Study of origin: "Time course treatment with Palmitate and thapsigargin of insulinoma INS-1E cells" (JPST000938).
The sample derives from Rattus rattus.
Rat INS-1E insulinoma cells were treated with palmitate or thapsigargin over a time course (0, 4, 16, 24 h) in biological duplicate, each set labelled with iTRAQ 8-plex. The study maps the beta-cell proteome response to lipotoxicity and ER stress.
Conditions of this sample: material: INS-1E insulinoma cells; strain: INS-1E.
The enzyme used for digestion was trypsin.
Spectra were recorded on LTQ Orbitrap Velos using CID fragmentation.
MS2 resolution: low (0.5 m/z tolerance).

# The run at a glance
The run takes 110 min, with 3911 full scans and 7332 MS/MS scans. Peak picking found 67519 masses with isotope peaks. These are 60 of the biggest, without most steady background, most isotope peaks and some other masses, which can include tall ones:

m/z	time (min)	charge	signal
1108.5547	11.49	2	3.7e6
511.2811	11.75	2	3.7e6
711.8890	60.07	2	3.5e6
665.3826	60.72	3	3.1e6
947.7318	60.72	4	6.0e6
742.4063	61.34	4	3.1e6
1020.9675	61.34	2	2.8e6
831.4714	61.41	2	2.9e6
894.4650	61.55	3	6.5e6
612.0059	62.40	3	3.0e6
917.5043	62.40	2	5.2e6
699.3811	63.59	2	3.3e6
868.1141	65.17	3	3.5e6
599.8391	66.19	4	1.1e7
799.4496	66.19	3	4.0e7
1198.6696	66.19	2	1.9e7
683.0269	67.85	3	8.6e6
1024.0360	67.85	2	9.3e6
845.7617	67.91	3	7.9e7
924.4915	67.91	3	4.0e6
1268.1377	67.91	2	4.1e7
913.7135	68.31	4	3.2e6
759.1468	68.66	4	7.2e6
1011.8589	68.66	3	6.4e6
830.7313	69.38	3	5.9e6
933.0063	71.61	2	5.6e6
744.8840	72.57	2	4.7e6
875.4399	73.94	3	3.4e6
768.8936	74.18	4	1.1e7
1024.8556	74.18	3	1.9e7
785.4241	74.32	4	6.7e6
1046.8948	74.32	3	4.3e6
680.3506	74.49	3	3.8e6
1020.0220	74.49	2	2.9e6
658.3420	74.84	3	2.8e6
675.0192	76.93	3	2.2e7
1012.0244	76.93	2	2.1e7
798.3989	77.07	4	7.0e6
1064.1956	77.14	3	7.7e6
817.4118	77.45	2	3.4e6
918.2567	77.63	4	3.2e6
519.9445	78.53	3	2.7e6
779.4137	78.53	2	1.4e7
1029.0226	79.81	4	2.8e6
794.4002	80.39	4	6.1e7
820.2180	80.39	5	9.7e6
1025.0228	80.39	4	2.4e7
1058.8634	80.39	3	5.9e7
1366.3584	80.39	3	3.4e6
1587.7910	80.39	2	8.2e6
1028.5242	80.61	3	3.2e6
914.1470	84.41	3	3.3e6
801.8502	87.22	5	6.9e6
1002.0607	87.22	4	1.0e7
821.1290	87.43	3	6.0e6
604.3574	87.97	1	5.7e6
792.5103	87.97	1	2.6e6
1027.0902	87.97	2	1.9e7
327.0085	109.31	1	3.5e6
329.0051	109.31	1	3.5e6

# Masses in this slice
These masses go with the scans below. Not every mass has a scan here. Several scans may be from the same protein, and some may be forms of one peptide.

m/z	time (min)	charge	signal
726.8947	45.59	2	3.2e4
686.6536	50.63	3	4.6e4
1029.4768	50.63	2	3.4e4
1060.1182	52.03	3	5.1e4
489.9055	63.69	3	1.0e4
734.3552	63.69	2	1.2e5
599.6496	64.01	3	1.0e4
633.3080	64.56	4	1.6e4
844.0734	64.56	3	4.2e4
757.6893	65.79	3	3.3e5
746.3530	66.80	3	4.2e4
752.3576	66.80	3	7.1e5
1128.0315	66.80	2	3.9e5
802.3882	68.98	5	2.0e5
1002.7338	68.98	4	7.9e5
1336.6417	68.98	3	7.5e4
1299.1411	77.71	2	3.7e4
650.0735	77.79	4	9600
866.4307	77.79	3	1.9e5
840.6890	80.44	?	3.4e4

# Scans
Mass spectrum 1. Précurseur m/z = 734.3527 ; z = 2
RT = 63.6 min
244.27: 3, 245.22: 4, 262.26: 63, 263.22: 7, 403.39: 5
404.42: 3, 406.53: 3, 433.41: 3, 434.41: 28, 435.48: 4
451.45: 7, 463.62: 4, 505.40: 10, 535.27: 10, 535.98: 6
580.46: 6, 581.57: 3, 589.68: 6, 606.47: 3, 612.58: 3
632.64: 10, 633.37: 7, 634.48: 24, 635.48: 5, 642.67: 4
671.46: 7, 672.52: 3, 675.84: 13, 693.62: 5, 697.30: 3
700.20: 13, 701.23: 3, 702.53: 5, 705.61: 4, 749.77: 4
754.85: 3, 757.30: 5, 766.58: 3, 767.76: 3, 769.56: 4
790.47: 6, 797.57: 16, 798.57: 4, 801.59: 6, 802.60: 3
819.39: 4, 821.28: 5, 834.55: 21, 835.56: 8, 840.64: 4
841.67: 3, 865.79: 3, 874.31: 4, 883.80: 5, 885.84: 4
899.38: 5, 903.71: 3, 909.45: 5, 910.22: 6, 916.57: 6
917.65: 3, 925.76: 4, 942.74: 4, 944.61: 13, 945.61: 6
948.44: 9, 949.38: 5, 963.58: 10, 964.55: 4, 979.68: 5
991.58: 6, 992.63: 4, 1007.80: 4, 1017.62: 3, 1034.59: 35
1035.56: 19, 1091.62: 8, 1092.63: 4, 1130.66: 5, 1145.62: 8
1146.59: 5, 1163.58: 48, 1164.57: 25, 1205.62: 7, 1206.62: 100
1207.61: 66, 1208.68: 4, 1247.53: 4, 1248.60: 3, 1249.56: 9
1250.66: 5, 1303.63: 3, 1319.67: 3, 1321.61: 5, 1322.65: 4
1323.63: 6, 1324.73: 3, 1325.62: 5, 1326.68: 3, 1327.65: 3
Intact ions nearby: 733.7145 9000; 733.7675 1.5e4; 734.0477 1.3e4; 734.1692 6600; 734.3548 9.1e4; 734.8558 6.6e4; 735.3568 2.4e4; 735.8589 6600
Peaks accounted for: 262.26 y2, 671.46 y5, 834.55 y6, 963.58 y7, 1034.59 y8, 434.41 b1, 505.40 b2, 634.48 b3, 797.57 b4, 944.61 b5, 1091.62 b6, 1206.62 b7, 244.27 y2-H2O, 245.22 y2-NH3, 606.47 a3, 769.56 a4, 916.57 a5, 435.48 b1 13C, 635.48 b3 13C, 672.52 y5 13C, 798.57 b4 13C, 835.56 y6 13C, 964.55 y7 13C, 1035.56 y8 13C, 1092.63 b6 13C, 1207.61 b7 13C
ID: (itraq8)-EAEYFFDSR 99%
Protein: RNA uridylyltransferase (Tut4, A0A8I6GFX3, Rattus norvegicus)

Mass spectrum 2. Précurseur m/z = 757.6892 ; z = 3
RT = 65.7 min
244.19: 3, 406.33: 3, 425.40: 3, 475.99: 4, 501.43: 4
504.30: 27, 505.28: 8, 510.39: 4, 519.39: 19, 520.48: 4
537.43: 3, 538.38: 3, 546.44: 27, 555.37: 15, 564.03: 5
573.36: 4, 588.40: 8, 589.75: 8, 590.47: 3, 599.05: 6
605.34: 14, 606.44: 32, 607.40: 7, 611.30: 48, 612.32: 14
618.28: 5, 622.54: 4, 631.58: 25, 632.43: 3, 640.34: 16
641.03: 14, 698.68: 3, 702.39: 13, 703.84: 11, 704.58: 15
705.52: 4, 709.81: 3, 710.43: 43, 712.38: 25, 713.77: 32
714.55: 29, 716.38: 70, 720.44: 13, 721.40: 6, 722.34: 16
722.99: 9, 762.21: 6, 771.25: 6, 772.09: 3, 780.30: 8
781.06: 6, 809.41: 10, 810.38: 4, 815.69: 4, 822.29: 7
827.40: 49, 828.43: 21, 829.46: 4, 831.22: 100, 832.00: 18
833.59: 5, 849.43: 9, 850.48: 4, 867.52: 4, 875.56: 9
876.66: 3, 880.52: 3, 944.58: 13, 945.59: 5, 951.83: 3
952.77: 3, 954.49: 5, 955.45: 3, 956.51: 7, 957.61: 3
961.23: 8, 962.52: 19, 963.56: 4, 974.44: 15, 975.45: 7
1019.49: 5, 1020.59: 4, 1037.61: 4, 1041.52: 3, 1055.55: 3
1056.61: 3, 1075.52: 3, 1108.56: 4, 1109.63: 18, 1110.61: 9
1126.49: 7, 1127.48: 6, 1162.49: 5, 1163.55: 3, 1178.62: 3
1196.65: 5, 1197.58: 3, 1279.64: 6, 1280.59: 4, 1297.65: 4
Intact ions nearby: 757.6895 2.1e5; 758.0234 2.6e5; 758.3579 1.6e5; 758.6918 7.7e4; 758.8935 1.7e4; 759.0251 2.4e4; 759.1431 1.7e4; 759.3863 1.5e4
Peaks accounted for: 611.30 y4, 712.38 y5, 827.40 y6, 974.44 y7, 1075.52 y8, 1162.49 y9, 406.33 b1, 519.39 b2, 606.44 b3, 875.56 b6, 962.52 b7, 1109.63 b8, 555.37 b8++, 1196.65 b9, 1297.65 b10, 722.99 b11++, 831.22 b13++, 809.41 y6-H2O, 588.40 b3-H2O, 944.58 b7-H2O, 546.44 b8-H2O++, 1178.62 b9-H2O, 589.75 b9-H2O++, 1279.64 b10-H2O, 640.34 b10-H2O++, 713.77 b11-H2O++, 520.48 b2 13C, 607.40 b3 13C, 612.32 y4 13C, 828.43 y6 13C, 876.66 b6 13C, 945.59 b7-H2O 13C, 963.56 b7 13C, 975.45 y7 13C, 1110.61 b8 13C, 1163.55 y9 13C, 1197.58 b9 13C, 1280.59 b10-H2O 13C
ID: (itraq8)-TLSPGDSFSTFDTP(ox)YC(cam)R 70%
Protein: Omega-amidase NIT2 (Nit2, Q497B0, Rattus norvegicus), if the peptide is right

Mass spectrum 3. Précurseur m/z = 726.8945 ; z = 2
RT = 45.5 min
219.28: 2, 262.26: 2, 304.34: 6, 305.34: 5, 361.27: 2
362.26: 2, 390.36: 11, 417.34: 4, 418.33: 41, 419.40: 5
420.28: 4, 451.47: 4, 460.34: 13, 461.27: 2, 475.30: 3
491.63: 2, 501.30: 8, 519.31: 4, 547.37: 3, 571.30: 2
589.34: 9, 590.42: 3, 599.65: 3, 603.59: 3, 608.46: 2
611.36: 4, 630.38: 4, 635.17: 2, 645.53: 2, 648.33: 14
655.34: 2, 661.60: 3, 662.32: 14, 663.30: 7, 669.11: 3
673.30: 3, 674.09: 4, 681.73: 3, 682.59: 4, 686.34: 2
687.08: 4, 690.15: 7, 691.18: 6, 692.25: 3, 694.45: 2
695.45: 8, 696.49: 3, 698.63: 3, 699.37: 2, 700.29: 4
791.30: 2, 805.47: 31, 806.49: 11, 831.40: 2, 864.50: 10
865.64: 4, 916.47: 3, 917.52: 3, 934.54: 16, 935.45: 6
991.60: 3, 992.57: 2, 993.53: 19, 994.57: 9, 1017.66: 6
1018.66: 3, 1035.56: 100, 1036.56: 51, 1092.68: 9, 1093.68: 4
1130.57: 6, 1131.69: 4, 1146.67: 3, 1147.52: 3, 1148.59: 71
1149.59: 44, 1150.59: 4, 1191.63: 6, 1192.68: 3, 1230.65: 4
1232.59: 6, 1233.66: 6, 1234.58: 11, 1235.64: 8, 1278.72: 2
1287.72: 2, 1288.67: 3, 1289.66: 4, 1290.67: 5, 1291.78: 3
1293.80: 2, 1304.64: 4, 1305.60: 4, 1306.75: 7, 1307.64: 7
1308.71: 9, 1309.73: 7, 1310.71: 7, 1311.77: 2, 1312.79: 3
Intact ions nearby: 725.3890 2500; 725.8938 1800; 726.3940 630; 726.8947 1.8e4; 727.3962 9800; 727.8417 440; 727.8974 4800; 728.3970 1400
Peaks accounted for: 262.26 y2, 361.27 y3, 460.34 y4, 589.34 y5, 805.47 y7, 934.54 y8, 1035.56 y9, 418.33 b1, 519.31 b2, 648.33 b3, 864.50 b5, 993.53 b6, 1092.68 b7, 1191.63 b8, 1278.72 b9, 916.47 y8-H2O, 501.30 b2-H2O, 630.38 b3-H2O, 390.36 a1, 419.40 b1 13C, 461.27 y4 13C, 590.42 y5 13C, 806.49 y7 13C, 865.64 b5 13C, 935.45 y8 13C, 994.57 b6 13C, 1036.56 y9 13C, 1093.68 b7 13C, 1192.68 b8 13C
ID: (itraq8)-ITESEEVVSR 99%
Protein: Prelamin-A/C (Lmna, P48679, Rattus norvegicus)

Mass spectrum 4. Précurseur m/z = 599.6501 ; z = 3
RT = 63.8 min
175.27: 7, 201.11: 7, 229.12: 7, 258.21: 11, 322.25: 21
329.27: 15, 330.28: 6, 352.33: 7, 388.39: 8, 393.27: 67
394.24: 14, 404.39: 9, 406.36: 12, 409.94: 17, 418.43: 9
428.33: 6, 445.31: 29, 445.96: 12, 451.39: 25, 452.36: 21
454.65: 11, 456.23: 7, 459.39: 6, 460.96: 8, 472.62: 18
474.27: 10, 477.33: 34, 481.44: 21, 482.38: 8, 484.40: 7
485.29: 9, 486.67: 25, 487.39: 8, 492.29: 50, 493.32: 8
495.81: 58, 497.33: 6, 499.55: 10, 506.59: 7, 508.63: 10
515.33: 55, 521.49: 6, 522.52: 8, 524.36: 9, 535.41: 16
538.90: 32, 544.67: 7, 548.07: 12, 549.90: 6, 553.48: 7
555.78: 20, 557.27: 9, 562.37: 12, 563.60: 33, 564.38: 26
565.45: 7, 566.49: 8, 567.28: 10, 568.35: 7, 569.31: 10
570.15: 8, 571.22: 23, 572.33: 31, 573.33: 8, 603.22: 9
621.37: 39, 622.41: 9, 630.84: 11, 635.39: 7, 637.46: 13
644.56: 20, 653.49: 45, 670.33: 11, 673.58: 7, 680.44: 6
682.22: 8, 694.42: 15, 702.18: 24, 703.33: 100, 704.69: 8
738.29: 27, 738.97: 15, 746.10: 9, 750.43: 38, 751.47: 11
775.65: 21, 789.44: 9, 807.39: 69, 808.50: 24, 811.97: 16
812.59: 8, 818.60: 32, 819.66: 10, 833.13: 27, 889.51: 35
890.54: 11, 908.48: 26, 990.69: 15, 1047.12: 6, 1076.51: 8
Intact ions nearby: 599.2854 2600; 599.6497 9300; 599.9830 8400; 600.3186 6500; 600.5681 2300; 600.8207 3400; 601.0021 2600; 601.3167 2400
Peaks accounted for: 175.27 y1, 322.25 y2, 393.27 y3, 492.29 y4, 621.37 y5, 750.43 y6, 807.39 y7, 404.39 y7++, 908.48 y8, 548.07 y10++, 406.36 b1, 477.33 b2, 818.60 b5, 889.51 b6, 990.69 b7, 495.81 b7++, 524.36 b8++, 653.49 b10++, 811.97 b13++, 474.27 y4-H2O, 459.39 b2-H2O, 515.33 b8-H2O++, 644.56 b10-H2O++, 394.24 y3 13C, 493.32 y4 13C, 622.41 y5 13C, 751.47 y6 13C, 808.50 y7 13C, 819.66 b5 13C, 890.54 b6 13C
ID: (itraq8)-TALIN(deam)ATGEEVAM(ox)R 95%
Protein: Prelamin-A/C (Lmna, P48679, Rattus norvegicus)

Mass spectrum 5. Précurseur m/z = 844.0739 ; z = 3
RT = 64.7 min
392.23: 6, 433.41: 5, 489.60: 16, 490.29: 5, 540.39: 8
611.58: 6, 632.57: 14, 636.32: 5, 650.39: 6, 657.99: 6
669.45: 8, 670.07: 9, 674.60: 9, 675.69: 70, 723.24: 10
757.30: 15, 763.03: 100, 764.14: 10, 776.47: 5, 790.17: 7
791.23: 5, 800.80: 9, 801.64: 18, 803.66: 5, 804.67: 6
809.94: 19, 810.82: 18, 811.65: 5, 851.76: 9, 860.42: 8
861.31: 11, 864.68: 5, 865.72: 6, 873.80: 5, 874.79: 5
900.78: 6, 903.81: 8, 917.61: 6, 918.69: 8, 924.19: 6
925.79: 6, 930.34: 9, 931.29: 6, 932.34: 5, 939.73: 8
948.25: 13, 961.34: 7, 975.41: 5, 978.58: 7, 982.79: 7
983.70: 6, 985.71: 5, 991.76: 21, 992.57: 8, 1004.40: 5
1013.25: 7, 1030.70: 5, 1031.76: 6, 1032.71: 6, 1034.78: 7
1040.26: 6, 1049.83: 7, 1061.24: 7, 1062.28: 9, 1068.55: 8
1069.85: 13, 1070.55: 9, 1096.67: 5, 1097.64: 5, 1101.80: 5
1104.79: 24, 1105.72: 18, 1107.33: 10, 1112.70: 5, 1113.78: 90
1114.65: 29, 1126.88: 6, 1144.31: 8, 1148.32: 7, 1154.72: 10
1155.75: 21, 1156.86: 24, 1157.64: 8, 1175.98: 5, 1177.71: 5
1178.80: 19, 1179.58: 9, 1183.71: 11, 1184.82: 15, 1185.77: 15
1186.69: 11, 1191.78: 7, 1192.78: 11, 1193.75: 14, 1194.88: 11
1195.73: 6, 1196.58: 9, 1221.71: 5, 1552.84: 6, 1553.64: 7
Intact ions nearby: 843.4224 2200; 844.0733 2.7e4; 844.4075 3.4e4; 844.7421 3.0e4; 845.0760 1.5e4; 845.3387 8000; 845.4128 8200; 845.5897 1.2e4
Peaks accounted for: 864.68 y4, 978.58 y5, 1221.71 y7, 809.94 y10++, 948.25 y12++, 632.57 y12+++, 675.69 y13+++, 1069.85 y14++, 763.03 y15+++, 392.23 b3, 636.32 b5, 1068.55 b8, 1196.58 b9, 1552.84 b12, 1113.78 b15++, 1178.80 b16++, 1553.64 b12 13C
ID: (ac)-SDFDEFERQLNENK(itraq8)QER 99%
Protein: Splicing factor U2AF subunit (U2af2, F2Z3T9, Rattus norvegicus)

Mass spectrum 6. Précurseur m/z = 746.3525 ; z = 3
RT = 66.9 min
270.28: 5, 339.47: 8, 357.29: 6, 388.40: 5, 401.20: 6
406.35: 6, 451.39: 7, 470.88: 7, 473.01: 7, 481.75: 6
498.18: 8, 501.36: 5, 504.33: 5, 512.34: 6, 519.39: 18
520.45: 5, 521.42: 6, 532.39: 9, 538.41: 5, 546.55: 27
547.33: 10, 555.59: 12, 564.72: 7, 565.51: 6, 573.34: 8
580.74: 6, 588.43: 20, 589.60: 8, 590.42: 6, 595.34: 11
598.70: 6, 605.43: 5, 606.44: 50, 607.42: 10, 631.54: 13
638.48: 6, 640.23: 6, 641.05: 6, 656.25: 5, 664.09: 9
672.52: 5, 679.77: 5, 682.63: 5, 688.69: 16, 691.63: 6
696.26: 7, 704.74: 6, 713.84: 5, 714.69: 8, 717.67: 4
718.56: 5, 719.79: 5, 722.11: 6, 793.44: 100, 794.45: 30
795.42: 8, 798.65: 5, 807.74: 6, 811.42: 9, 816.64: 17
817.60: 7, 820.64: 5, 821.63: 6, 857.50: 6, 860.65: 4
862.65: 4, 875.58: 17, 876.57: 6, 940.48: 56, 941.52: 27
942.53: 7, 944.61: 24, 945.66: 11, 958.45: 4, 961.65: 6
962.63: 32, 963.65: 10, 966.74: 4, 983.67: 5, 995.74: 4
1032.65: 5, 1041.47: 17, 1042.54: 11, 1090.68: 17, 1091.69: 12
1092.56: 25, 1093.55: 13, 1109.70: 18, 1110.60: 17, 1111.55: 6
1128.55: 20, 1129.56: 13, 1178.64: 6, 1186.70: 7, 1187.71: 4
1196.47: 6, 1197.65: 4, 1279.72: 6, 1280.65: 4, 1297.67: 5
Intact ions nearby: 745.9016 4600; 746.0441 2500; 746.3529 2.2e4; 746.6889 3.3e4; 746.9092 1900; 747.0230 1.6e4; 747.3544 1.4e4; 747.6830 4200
Peaks accounted for: none
ID: no reliable match

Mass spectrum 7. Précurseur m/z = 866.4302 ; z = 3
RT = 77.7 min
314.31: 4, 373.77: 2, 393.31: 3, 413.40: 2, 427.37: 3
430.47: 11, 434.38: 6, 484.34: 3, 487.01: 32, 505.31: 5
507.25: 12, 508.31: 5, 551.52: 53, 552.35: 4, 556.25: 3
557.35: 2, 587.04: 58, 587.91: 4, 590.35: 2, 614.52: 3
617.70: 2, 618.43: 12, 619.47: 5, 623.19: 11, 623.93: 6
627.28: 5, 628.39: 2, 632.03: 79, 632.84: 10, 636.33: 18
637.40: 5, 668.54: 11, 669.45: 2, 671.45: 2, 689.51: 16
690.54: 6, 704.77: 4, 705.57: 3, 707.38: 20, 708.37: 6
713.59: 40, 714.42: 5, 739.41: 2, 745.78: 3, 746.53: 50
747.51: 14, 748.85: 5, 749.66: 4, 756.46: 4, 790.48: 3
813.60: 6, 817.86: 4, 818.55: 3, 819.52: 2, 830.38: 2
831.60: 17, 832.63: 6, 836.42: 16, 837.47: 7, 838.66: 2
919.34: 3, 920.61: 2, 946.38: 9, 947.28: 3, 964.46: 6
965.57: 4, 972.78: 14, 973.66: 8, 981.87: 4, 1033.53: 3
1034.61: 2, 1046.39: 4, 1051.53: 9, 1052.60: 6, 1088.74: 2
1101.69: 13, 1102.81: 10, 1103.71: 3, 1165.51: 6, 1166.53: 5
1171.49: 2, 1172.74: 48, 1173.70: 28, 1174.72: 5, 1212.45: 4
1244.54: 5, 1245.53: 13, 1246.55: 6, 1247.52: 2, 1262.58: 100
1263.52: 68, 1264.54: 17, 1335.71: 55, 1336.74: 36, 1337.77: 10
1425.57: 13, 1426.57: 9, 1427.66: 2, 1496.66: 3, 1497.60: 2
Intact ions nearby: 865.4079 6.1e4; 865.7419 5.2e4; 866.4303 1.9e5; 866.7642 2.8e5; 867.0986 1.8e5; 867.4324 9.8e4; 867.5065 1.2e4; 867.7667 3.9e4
Peaks accounted for: 393.31 y2, 507.25 y3, 636.33 y4, 707.38 y5, 836.42 y6, 964.46 y7, 1051.53 y8, 1165.51 y9, 1262.58 y10, 632.03 y10++, 1425.57 y11, 713.59 y11++, 1496.66 y12, 748.85 y12++, 813.60 y13++, 434.38 b1, 505.31 b2, 618.43 b3, 689.51 b4, 746.53 b5, 430.47 b6++, 487.01 b7++, 1101.69 b8, 551.52 b8++, 1172.74 b9, 587.04 b9++, 1335.71 b10, 668.54 b10++, 1033.53 y8-H2O, 1244.54 y10-H2O, 1245.53 y10-NH3, 831.60 a6, 972.78 b7 or b16-H2O++, 508.31 y3 13C, 619.47 b3 13C, 637.40 y4 13C, 690.54 b4 13C, 708.37 y5 13C, 747.51 b5 13C, 837.47 y6 13C, 965.57 y7 13C, 1034.61 y8-H2O 13C, 1052.60 y8 13C, 1102.81 b8 13C, 1166.53 y9 13C, 1173.70 b9 13C, 1246.55 y10-NH3 13C, 1263.52 y10 13C, 1336.74 b10 13C, 1426.57 y11 13C, 1497.60 y12 13C
ID: (itraq8)-EALAGLLEAYPNSQEAENW(diox)R 90%
Protein: Microtubule-actin cross-linking factor 1 (Macf1, D3ZHV2, Rattus norvegicus)

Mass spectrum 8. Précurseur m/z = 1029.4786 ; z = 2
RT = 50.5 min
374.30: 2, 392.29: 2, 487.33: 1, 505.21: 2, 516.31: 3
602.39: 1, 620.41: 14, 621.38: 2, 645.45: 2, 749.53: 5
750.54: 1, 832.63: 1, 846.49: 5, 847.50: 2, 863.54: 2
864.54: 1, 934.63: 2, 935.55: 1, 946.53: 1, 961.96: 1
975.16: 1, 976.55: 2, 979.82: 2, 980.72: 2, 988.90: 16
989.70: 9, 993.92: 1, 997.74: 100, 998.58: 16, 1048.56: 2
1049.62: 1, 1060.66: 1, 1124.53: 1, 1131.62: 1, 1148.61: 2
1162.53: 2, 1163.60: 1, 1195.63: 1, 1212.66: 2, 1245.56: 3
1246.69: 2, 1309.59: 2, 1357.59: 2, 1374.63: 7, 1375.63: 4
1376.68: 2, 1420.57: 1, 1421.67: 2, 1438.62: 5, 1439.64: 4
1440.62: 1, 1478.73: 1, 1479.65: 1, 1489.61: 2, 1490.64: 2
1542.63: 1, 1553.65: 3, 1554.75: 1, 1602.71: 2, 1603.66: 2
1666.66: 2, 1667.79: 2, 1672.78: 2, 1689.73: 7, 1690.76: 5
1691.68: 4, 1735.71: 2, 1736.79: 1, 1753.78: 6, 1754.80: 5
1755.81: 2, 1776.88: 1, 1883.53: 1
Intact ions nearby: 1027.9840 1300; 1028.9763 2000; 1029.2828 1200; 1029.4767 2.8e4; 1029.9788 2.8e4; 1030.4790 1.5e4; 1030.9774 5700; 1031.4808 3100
Peaks accounted for: 516.31 y4, 1162.53 y9, 1309.59 y10, 1438.62 y11, 1553.65 y12, 392.29 b1, 505.21 b2, 620.41 b3, 749.53 b4, 1124.53 b7, 846.49 y6-NH3, 621.38 b3 13C, 750.54 b4 13C, 847.50 y6-NH3 13C, 1163.60 y9 13C, 1439.64 y11 13C, 1554.75 y12 13C
ID: (itraq8)-SIDEM(ox)NNAW(diox)ENLNR 90%
Protein: Microtubule-actin cross-linking factor 1 (Macf1, D3ZHV2, Rattus norvegicus)

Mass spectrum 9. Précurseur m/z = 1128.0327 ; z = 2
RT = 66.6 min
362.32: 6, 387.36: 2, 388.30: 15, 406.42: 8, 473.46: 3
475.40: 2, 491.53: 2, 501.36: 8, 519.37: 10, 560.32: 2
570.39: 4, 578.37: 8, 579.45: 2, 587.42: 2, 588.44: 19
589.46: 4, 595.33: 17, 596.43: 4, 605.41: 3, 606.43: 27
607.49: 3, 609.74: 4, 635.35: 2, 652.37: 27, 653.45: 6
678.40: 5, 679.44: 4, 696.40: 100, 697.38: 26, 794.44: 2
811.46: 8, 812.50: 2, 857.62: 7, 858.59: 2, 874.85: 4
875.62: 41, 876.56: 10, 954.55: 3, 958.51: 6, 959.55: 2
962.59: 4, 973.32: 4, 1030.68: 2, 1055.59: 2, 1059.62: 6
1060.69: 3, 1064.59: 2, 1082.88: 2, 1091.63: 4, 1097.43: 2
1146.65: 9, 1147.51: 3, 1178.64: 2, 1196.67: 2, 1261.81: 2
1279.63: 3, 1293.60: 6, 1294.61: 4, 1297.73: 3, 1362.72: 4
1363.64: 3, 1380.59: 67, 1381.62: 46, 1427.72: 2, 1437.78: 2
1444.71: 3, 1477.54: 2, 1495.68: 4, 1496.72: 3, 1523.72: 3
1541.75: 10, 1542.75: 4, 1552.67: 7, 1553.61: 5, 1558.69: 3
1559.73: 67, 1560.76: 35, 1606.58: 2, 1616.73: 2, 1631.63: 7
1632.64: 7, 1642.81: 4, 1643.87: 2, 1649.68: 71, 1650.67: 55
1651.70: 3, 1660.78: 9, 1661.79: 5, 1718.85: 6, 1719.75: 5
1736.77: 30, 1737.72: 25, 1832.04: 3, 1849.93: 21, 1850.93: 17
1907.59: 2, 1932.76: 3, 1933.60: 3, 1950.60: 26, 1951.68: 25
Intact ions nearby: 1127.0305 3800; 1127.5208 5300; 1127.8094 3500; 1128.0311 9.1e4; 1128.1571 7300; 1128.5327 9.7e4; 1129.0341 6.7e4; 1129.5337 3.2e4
Peaks accounted for: 595.33 y4, 696.40 y5, 811.46 y6, 958.51 y7, 1059.62 y8, 1146.65 y9, 1293.60 y10, 1380.59 y11, 1495.68 y12, 1552.67 y13, 1649.68 y14, 1736.77 y15, 1849.93 y16, 406.42 b1, 519.37 b2, 606.43 b3, 875.62 b6, 962.59 b7, 1196.67 b9, 1297.73 b10, 1444.71 b11, 1559.73 b12, 1660.78 b13, 678.40 y5-H2O, 794.44 y6-NH3, 1362.72 y11-H2O, 1477.54 y12-H2O, 1631.63 y14-H2O, 1718.85 y15-H2O, 501.36 b2-H2O, 588.44 b3-H2O, 857.62 b6-H2O, 1091.63 b8-H2O, 1178.64 b9-H2O, 1279.63 b10-H2O, 1541.75 b12-H2O, 1642.81 b13-H2O, 491.53 a2, 578.37 a3 or y4-NH3, 589.46 b3-H2O 13C, 596.43 y4 13C, 607.49 b3 13C, 697.38 y5 13C, 812.50 y6 13C, 858.59 b6-H2O 13C, 876.56 b6 13C, 959.55 y7 13C, 1060.69 y8 13C, 1147.51 y9 13C, 1294.61 y10 13C, 1381.62 y11 13C, 1496.72 y12 13C, 1542.75 b12-H2O 13C, 1553.61 y13 13C, 1560.76 b12 13C, 1643.87 b13-H2O 13C, 1650.67 y14 13C, 1661.79 b13 13C, 1737.72 y15 13C, 1850.93 y16 13C
ID: (itraq8)-TLSPGDSFSTFDTPYC(cam)R 99%
Protein: Omega-amidase NIT2 (Nit2, Q497B0, Rattus norvegicus)

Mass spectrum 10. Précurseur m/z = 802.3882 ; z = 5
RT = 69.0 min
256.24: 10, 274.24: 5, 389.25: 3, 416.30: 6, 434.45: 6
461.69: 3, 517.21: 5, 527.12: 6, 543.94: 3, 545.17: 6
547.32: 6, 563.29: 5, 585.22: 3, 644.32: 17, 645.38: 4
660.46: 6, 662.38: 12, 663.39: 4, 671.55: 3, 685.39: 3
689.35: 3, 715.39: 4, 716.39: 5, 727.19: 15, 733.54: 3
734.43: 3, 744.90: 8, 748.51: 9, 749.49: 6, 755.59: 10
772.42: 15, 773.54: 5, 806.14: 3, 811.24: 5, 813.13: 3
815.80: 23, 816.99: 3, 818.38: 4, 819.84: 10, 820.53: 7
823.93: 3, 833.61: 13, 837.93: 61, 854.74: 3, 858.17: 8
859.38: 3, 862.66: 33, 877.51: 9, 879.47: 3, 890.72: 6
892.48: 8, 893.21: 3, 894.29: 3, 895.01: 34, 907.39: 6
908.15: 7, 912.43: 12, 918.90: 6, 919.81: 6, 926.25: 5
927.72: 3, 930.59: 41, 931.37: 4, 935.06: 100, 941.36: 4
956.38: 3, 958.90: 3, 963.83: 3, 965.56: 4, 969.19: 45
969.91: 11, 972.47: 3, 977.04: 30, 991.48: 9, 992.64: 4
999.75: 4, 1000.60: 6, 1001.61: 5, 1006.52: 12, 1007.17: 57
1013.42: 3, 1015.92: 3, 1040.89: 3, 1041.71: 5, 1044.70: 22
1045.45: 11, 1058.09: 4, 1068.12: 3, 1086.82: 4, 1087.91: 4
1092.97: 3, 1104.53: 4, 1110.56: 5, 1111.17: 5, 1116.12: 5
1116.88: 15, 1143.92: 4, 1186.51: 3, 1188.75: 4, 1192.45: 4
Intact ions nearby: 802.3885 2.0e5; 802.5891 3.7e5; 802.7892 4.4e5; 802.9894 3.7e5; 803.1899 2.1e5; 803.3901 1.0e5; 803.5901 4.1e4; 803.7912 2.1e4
Peaks accounted for: 274.24 y3, 563.29 y5, 662.38 y6, 733.54 y7, 877.51 y9, 991.48 y10, 547.32 b2, 660.46 b3, 892.48 b22+++, 930.59 b23+++, 1044.70 b26+++, 256.24 y3-H2O, 644.32 y6-H2O, 772.42 y8-H2O, 969.19 y27+++ or b24+++, 645.38 y6-H2O 13C, 663.39 y6 13C, 773.54 y8-H2O 13C, 992.64 y10 13C
ID: (itraq8)-EILGTAQSVGC(cam)NVDGRHPHDIIDDINSGAVEC(cam)PAS 98%
Protein: Large ribosomal subunit protein uL11 (Rpl12, P23358, Rattus norvegicus)

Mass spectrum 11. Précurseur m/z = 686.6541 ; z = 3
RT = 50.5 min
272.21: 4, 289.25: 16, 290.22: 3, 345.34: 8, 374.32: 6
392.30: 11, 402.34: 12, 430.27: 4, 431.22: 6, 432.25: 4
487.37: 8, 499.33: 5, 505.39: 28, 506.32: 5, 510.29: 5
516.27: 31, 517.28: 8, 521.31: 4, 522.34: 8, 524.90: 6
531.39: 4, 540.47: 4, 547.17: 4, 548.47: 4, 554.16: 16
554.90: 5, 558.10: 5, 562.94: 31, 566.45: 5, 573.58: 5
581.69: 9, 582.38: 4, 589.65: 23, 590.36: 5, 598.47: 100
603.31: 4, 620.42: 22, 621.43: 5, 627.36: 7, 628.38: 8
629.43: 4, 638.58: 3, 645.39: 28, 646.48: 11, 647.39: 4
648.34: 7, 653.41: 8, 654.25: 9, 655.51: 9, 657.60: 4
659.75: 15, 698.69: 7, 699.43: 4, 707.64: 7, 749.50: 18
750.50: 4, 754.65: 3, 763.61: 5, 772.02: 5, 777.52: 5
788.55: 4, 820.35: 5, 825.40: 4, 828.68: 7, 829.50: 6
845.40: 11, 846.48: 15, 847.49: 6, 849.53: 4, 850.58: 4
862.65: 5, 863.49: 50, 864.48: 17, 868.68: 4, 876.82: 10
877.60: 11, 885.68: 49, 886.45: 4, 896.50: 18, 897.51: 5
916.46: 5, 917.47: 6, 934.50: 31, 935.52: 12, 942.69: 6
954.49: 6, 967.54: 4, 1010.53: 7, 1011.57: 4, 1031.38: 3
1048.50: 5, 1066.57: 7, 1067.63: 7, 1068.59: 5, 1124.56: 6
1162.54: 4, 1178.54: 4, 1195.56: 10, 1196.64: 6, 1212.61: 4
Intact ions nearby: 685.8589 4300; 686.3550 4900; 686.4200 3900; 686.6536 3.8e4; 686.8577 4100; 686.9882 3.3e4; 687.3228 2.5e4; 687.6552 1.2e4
Same neutral mass as scan 8, at another charge and at about the same time. The peaks in common include that scan's b1, b2, b3, b4, b7, y4 and y9.
Peaks accounted for: 289.25 y2, 402.34 y3, 516.27 y4, 645.39 y5, 863.49 y6, 934.50 y7, 1048.50 y8, 524.90 y8++, 1162.54 y9, 581.69 y9++, 655.51 y10++, 777.52 y12++, 392.30 b1, 505.39 b2, 620.42 b3, 749.50 b4, 896.50 b5, 1010.53 b6, 1124.56 b7, 562.94 b7++, 1195.56 b8, 598.47 b8++, 885.68 b12++, 272.21 y2-NH3, 499.33 y4-NH3, 627.36 y5-H2O, 628.38 y5-NH3, 845.40 y6-H2O, 846.48 y6-NH3, 487.37 b2-H2O, 506.32 b2 13C, 517.28 y4 13C, 621.43 b3 13C, 629.43 y5-NH3 13C, 646.48 y5 13C, 750.50 b4 13C, 847.49 y6-NH3 13C, 864.48 y6 13C, 897.51 b5 13C, 935.52 y7 13C, 1011.57 b6 13C, 1196.64 b8 13C
ID: (itraq8)-SIDEM(ox)NNAW(diox)ENLNR 90%
Protein: Microtubule-actin cross-linking factor 1 (Macf1, D3ZHV2, Rattus norvegicus)

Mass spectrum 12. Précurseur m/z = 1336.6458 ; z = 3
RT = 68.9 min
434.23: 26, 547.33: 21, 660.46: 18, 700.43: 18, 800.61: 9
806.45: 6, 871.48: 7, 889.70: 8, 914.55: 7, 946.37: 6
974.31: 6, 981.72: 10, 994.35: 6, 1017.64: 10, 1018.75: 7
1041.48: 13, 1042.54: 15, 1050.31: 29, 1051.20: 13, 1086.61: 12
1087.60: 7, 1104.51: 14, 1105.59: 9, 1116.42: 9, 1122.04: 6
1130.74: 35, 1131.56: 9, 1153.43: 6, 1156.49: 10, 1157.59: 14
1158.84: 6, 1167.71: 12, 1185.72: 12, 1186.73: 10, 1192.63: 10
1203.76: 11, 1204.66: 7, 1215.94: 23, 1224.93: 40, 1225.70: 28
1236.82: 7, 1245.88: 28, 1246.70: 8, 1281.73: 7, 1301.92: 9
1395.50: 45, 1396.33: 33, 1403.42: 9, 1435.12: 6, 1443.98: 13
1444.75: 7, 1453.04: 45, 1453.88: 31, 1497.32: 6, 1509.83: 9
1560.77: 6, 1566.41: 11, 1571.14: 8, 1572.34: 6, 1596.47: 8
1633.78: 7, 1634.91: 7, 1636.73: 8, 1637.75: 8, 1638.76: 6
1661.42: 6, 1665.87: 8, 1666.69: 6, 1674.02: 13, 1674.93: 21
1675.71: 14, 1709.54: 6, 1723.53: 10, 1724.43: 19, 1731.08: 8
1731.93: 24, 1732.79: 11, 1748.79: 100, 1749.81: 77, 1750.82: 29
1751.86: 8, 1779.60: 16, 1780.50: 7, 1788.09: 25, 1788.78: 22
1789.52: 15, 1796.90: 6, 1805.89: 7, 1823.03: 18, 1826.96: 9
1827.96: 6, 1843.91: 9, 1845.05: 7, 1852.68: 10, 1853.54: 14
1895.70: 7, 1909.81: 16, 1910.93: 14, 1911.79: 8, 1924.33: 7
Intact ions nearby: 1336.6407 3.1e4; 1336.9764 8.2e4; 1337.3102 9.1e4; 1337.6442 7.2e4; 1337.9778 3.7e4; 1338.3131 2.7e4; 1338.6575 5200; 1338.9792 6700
Peaks accounted for: 1104.51 y11, 1560.77 y15, 1675.71 y16, 1909.81 y18, 1130.74 y21++, 1403.42 y26++, 1674.93 y32++, 547.33 b2, 660.46 b3, 1017.64 b7, 1203.76 b9, 1633.78 b13, 1748.79 b14, 1805.89 b15, 981.72 b16++, 1050.31 b17++, 1224.93 b20++, 1395.50 b23++, 1566.41 b26++, 1674.02 b29++, 1116.42 b29+++, 1723.53 b30++, 1245.88 b32+++, 1301.92 b34+++, 974.31 y10-NH3, 946.37 y18-H2O++, 871.48 b6-H2O, 1086.61 b8-H2O, 1185.72 b9-H2O, 1788.78 b15-NH3, 434.23 b1 or y4, 700.43 b17+++ or b4-NH3, 1041.48 b17-NH3++ or b17-H2O++, 1192.63 b31+++ or y34+++, 1453.04 b24++ or y27++, 1788.09 b31++ or y34++, 1018.75 b7 13C, 1105.59 y11 13C, 1186.73 b9-H2O 13C, 1204.66 b9 13C, 1634.91 b13 13C, 1749.81 b14 13C, 1910.93 y18 13C
ID: (itraq8)-EILGTAQSVGC(cam)NVDGRHPHDIIDDINSGAVEC(cam)PAS 99%
Protein: Large ribosomal subunit protein uL11 (Rpl12, P23358, Rattus norvegicus)

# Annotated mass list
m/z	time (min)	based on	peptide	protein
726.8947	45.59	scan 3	(itraq8)-ITESEEVVSR	Lmna
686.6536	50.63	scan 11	(itraq8)-SIDEM(ox)NNAW(diox)ENLNR	Macf1
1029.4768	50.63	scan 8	(itraq8)-SIDEM(ox)NNAW(diox)ENLNR	Macf1
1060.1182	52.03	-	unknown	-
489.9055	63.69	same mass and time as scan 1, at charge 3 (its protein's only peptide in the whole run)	(itraq8)-EAEYFFDSR	Tut4 (rests on one peptide)
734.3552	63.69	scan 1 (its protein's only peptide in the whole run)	(itraq8)-EAEYFFDSR	Tut4 (rests on one peptide)
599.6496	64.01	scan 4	(itraq8)-TALIN(deam)ATGEEVAM(ox)R	Lmna
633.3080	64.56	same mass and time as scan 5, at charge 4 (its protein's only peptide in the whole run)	(ac)-SDFDEFERQLNENK(itraq8)QER	U2af2 (rests on one peptide)
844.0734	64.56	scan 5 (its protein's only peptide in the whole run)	(ac)-SDFDEFERQLNENK(itraq8)QER	U2af2 (rests on one peptide)
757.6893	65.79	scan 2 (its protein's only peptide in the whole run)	(itraq8)-TLSPGDSFSTFDTP(ox)YC(cam)R (uncertain)	Nit2, if the peptide is right (rests on one peptide)
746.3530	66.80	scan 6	unknown	-
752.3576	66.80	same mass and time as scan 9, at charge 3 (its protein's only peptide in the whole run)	(itraq8)-TLSPGDSFSTFDTPYC(cam)R	Nit2 (rests on one peptide)
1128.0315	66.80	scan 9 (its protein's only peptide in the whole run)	(itraq8)-TLSPGDSFSTFDTPYC(cam)R	Nit2 (rests on one peptide)
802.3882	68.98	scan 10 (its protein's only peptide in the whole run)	(itraq8)-EILGTAQSVGC(cam)NVDGRHPHDIIDDINSGAVEC(cam)PAS	Rpl12 (rests on one peptide)
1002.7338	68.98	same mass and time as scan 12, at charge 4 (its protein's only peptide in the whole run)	(itraq8)-EILGTAQSVGC(cam)NVDGRHPHDIIDDINSGAVEC(cam)PAS	Rpl12 (rests on one peptide)
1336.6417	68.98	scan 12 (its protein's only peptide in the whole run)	(itraq8)-EILGTAQSVGC(cam)NVDGRHPHDIIDDINSGAVEC(cam)PAS	Rpl12 (rests on one peptide)
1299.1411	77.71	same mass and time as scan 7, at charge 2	(itraq8)-EALAGLLEAYPNSQEAENW(diox)R	Macf1
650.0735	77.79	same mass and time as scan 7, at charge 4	(itraq8)-EALAGLLEAYPNSQEAENW(diox)R	Macf1
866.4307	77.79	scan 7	(itraq8)-EALAGLLEAYPNSQEAENW(diox)R	Macf1
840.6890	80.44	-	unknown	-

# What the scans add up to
- Scans 3 and 4: 2 peptides of Prelamin-A/C (Lmna, P48679, Rattus norvegicus). These scans cover residues 63-72 and 528-541 of its 665 residues.
- Scans 7, 8 and 11: 2 peptides of Microtubule-actin cross-linking factor 1 (Macf1, D3ZHV2, Rattus norvegicus). These scans cover residues 2462-2481 and 4128-4141 of its 5430 residues.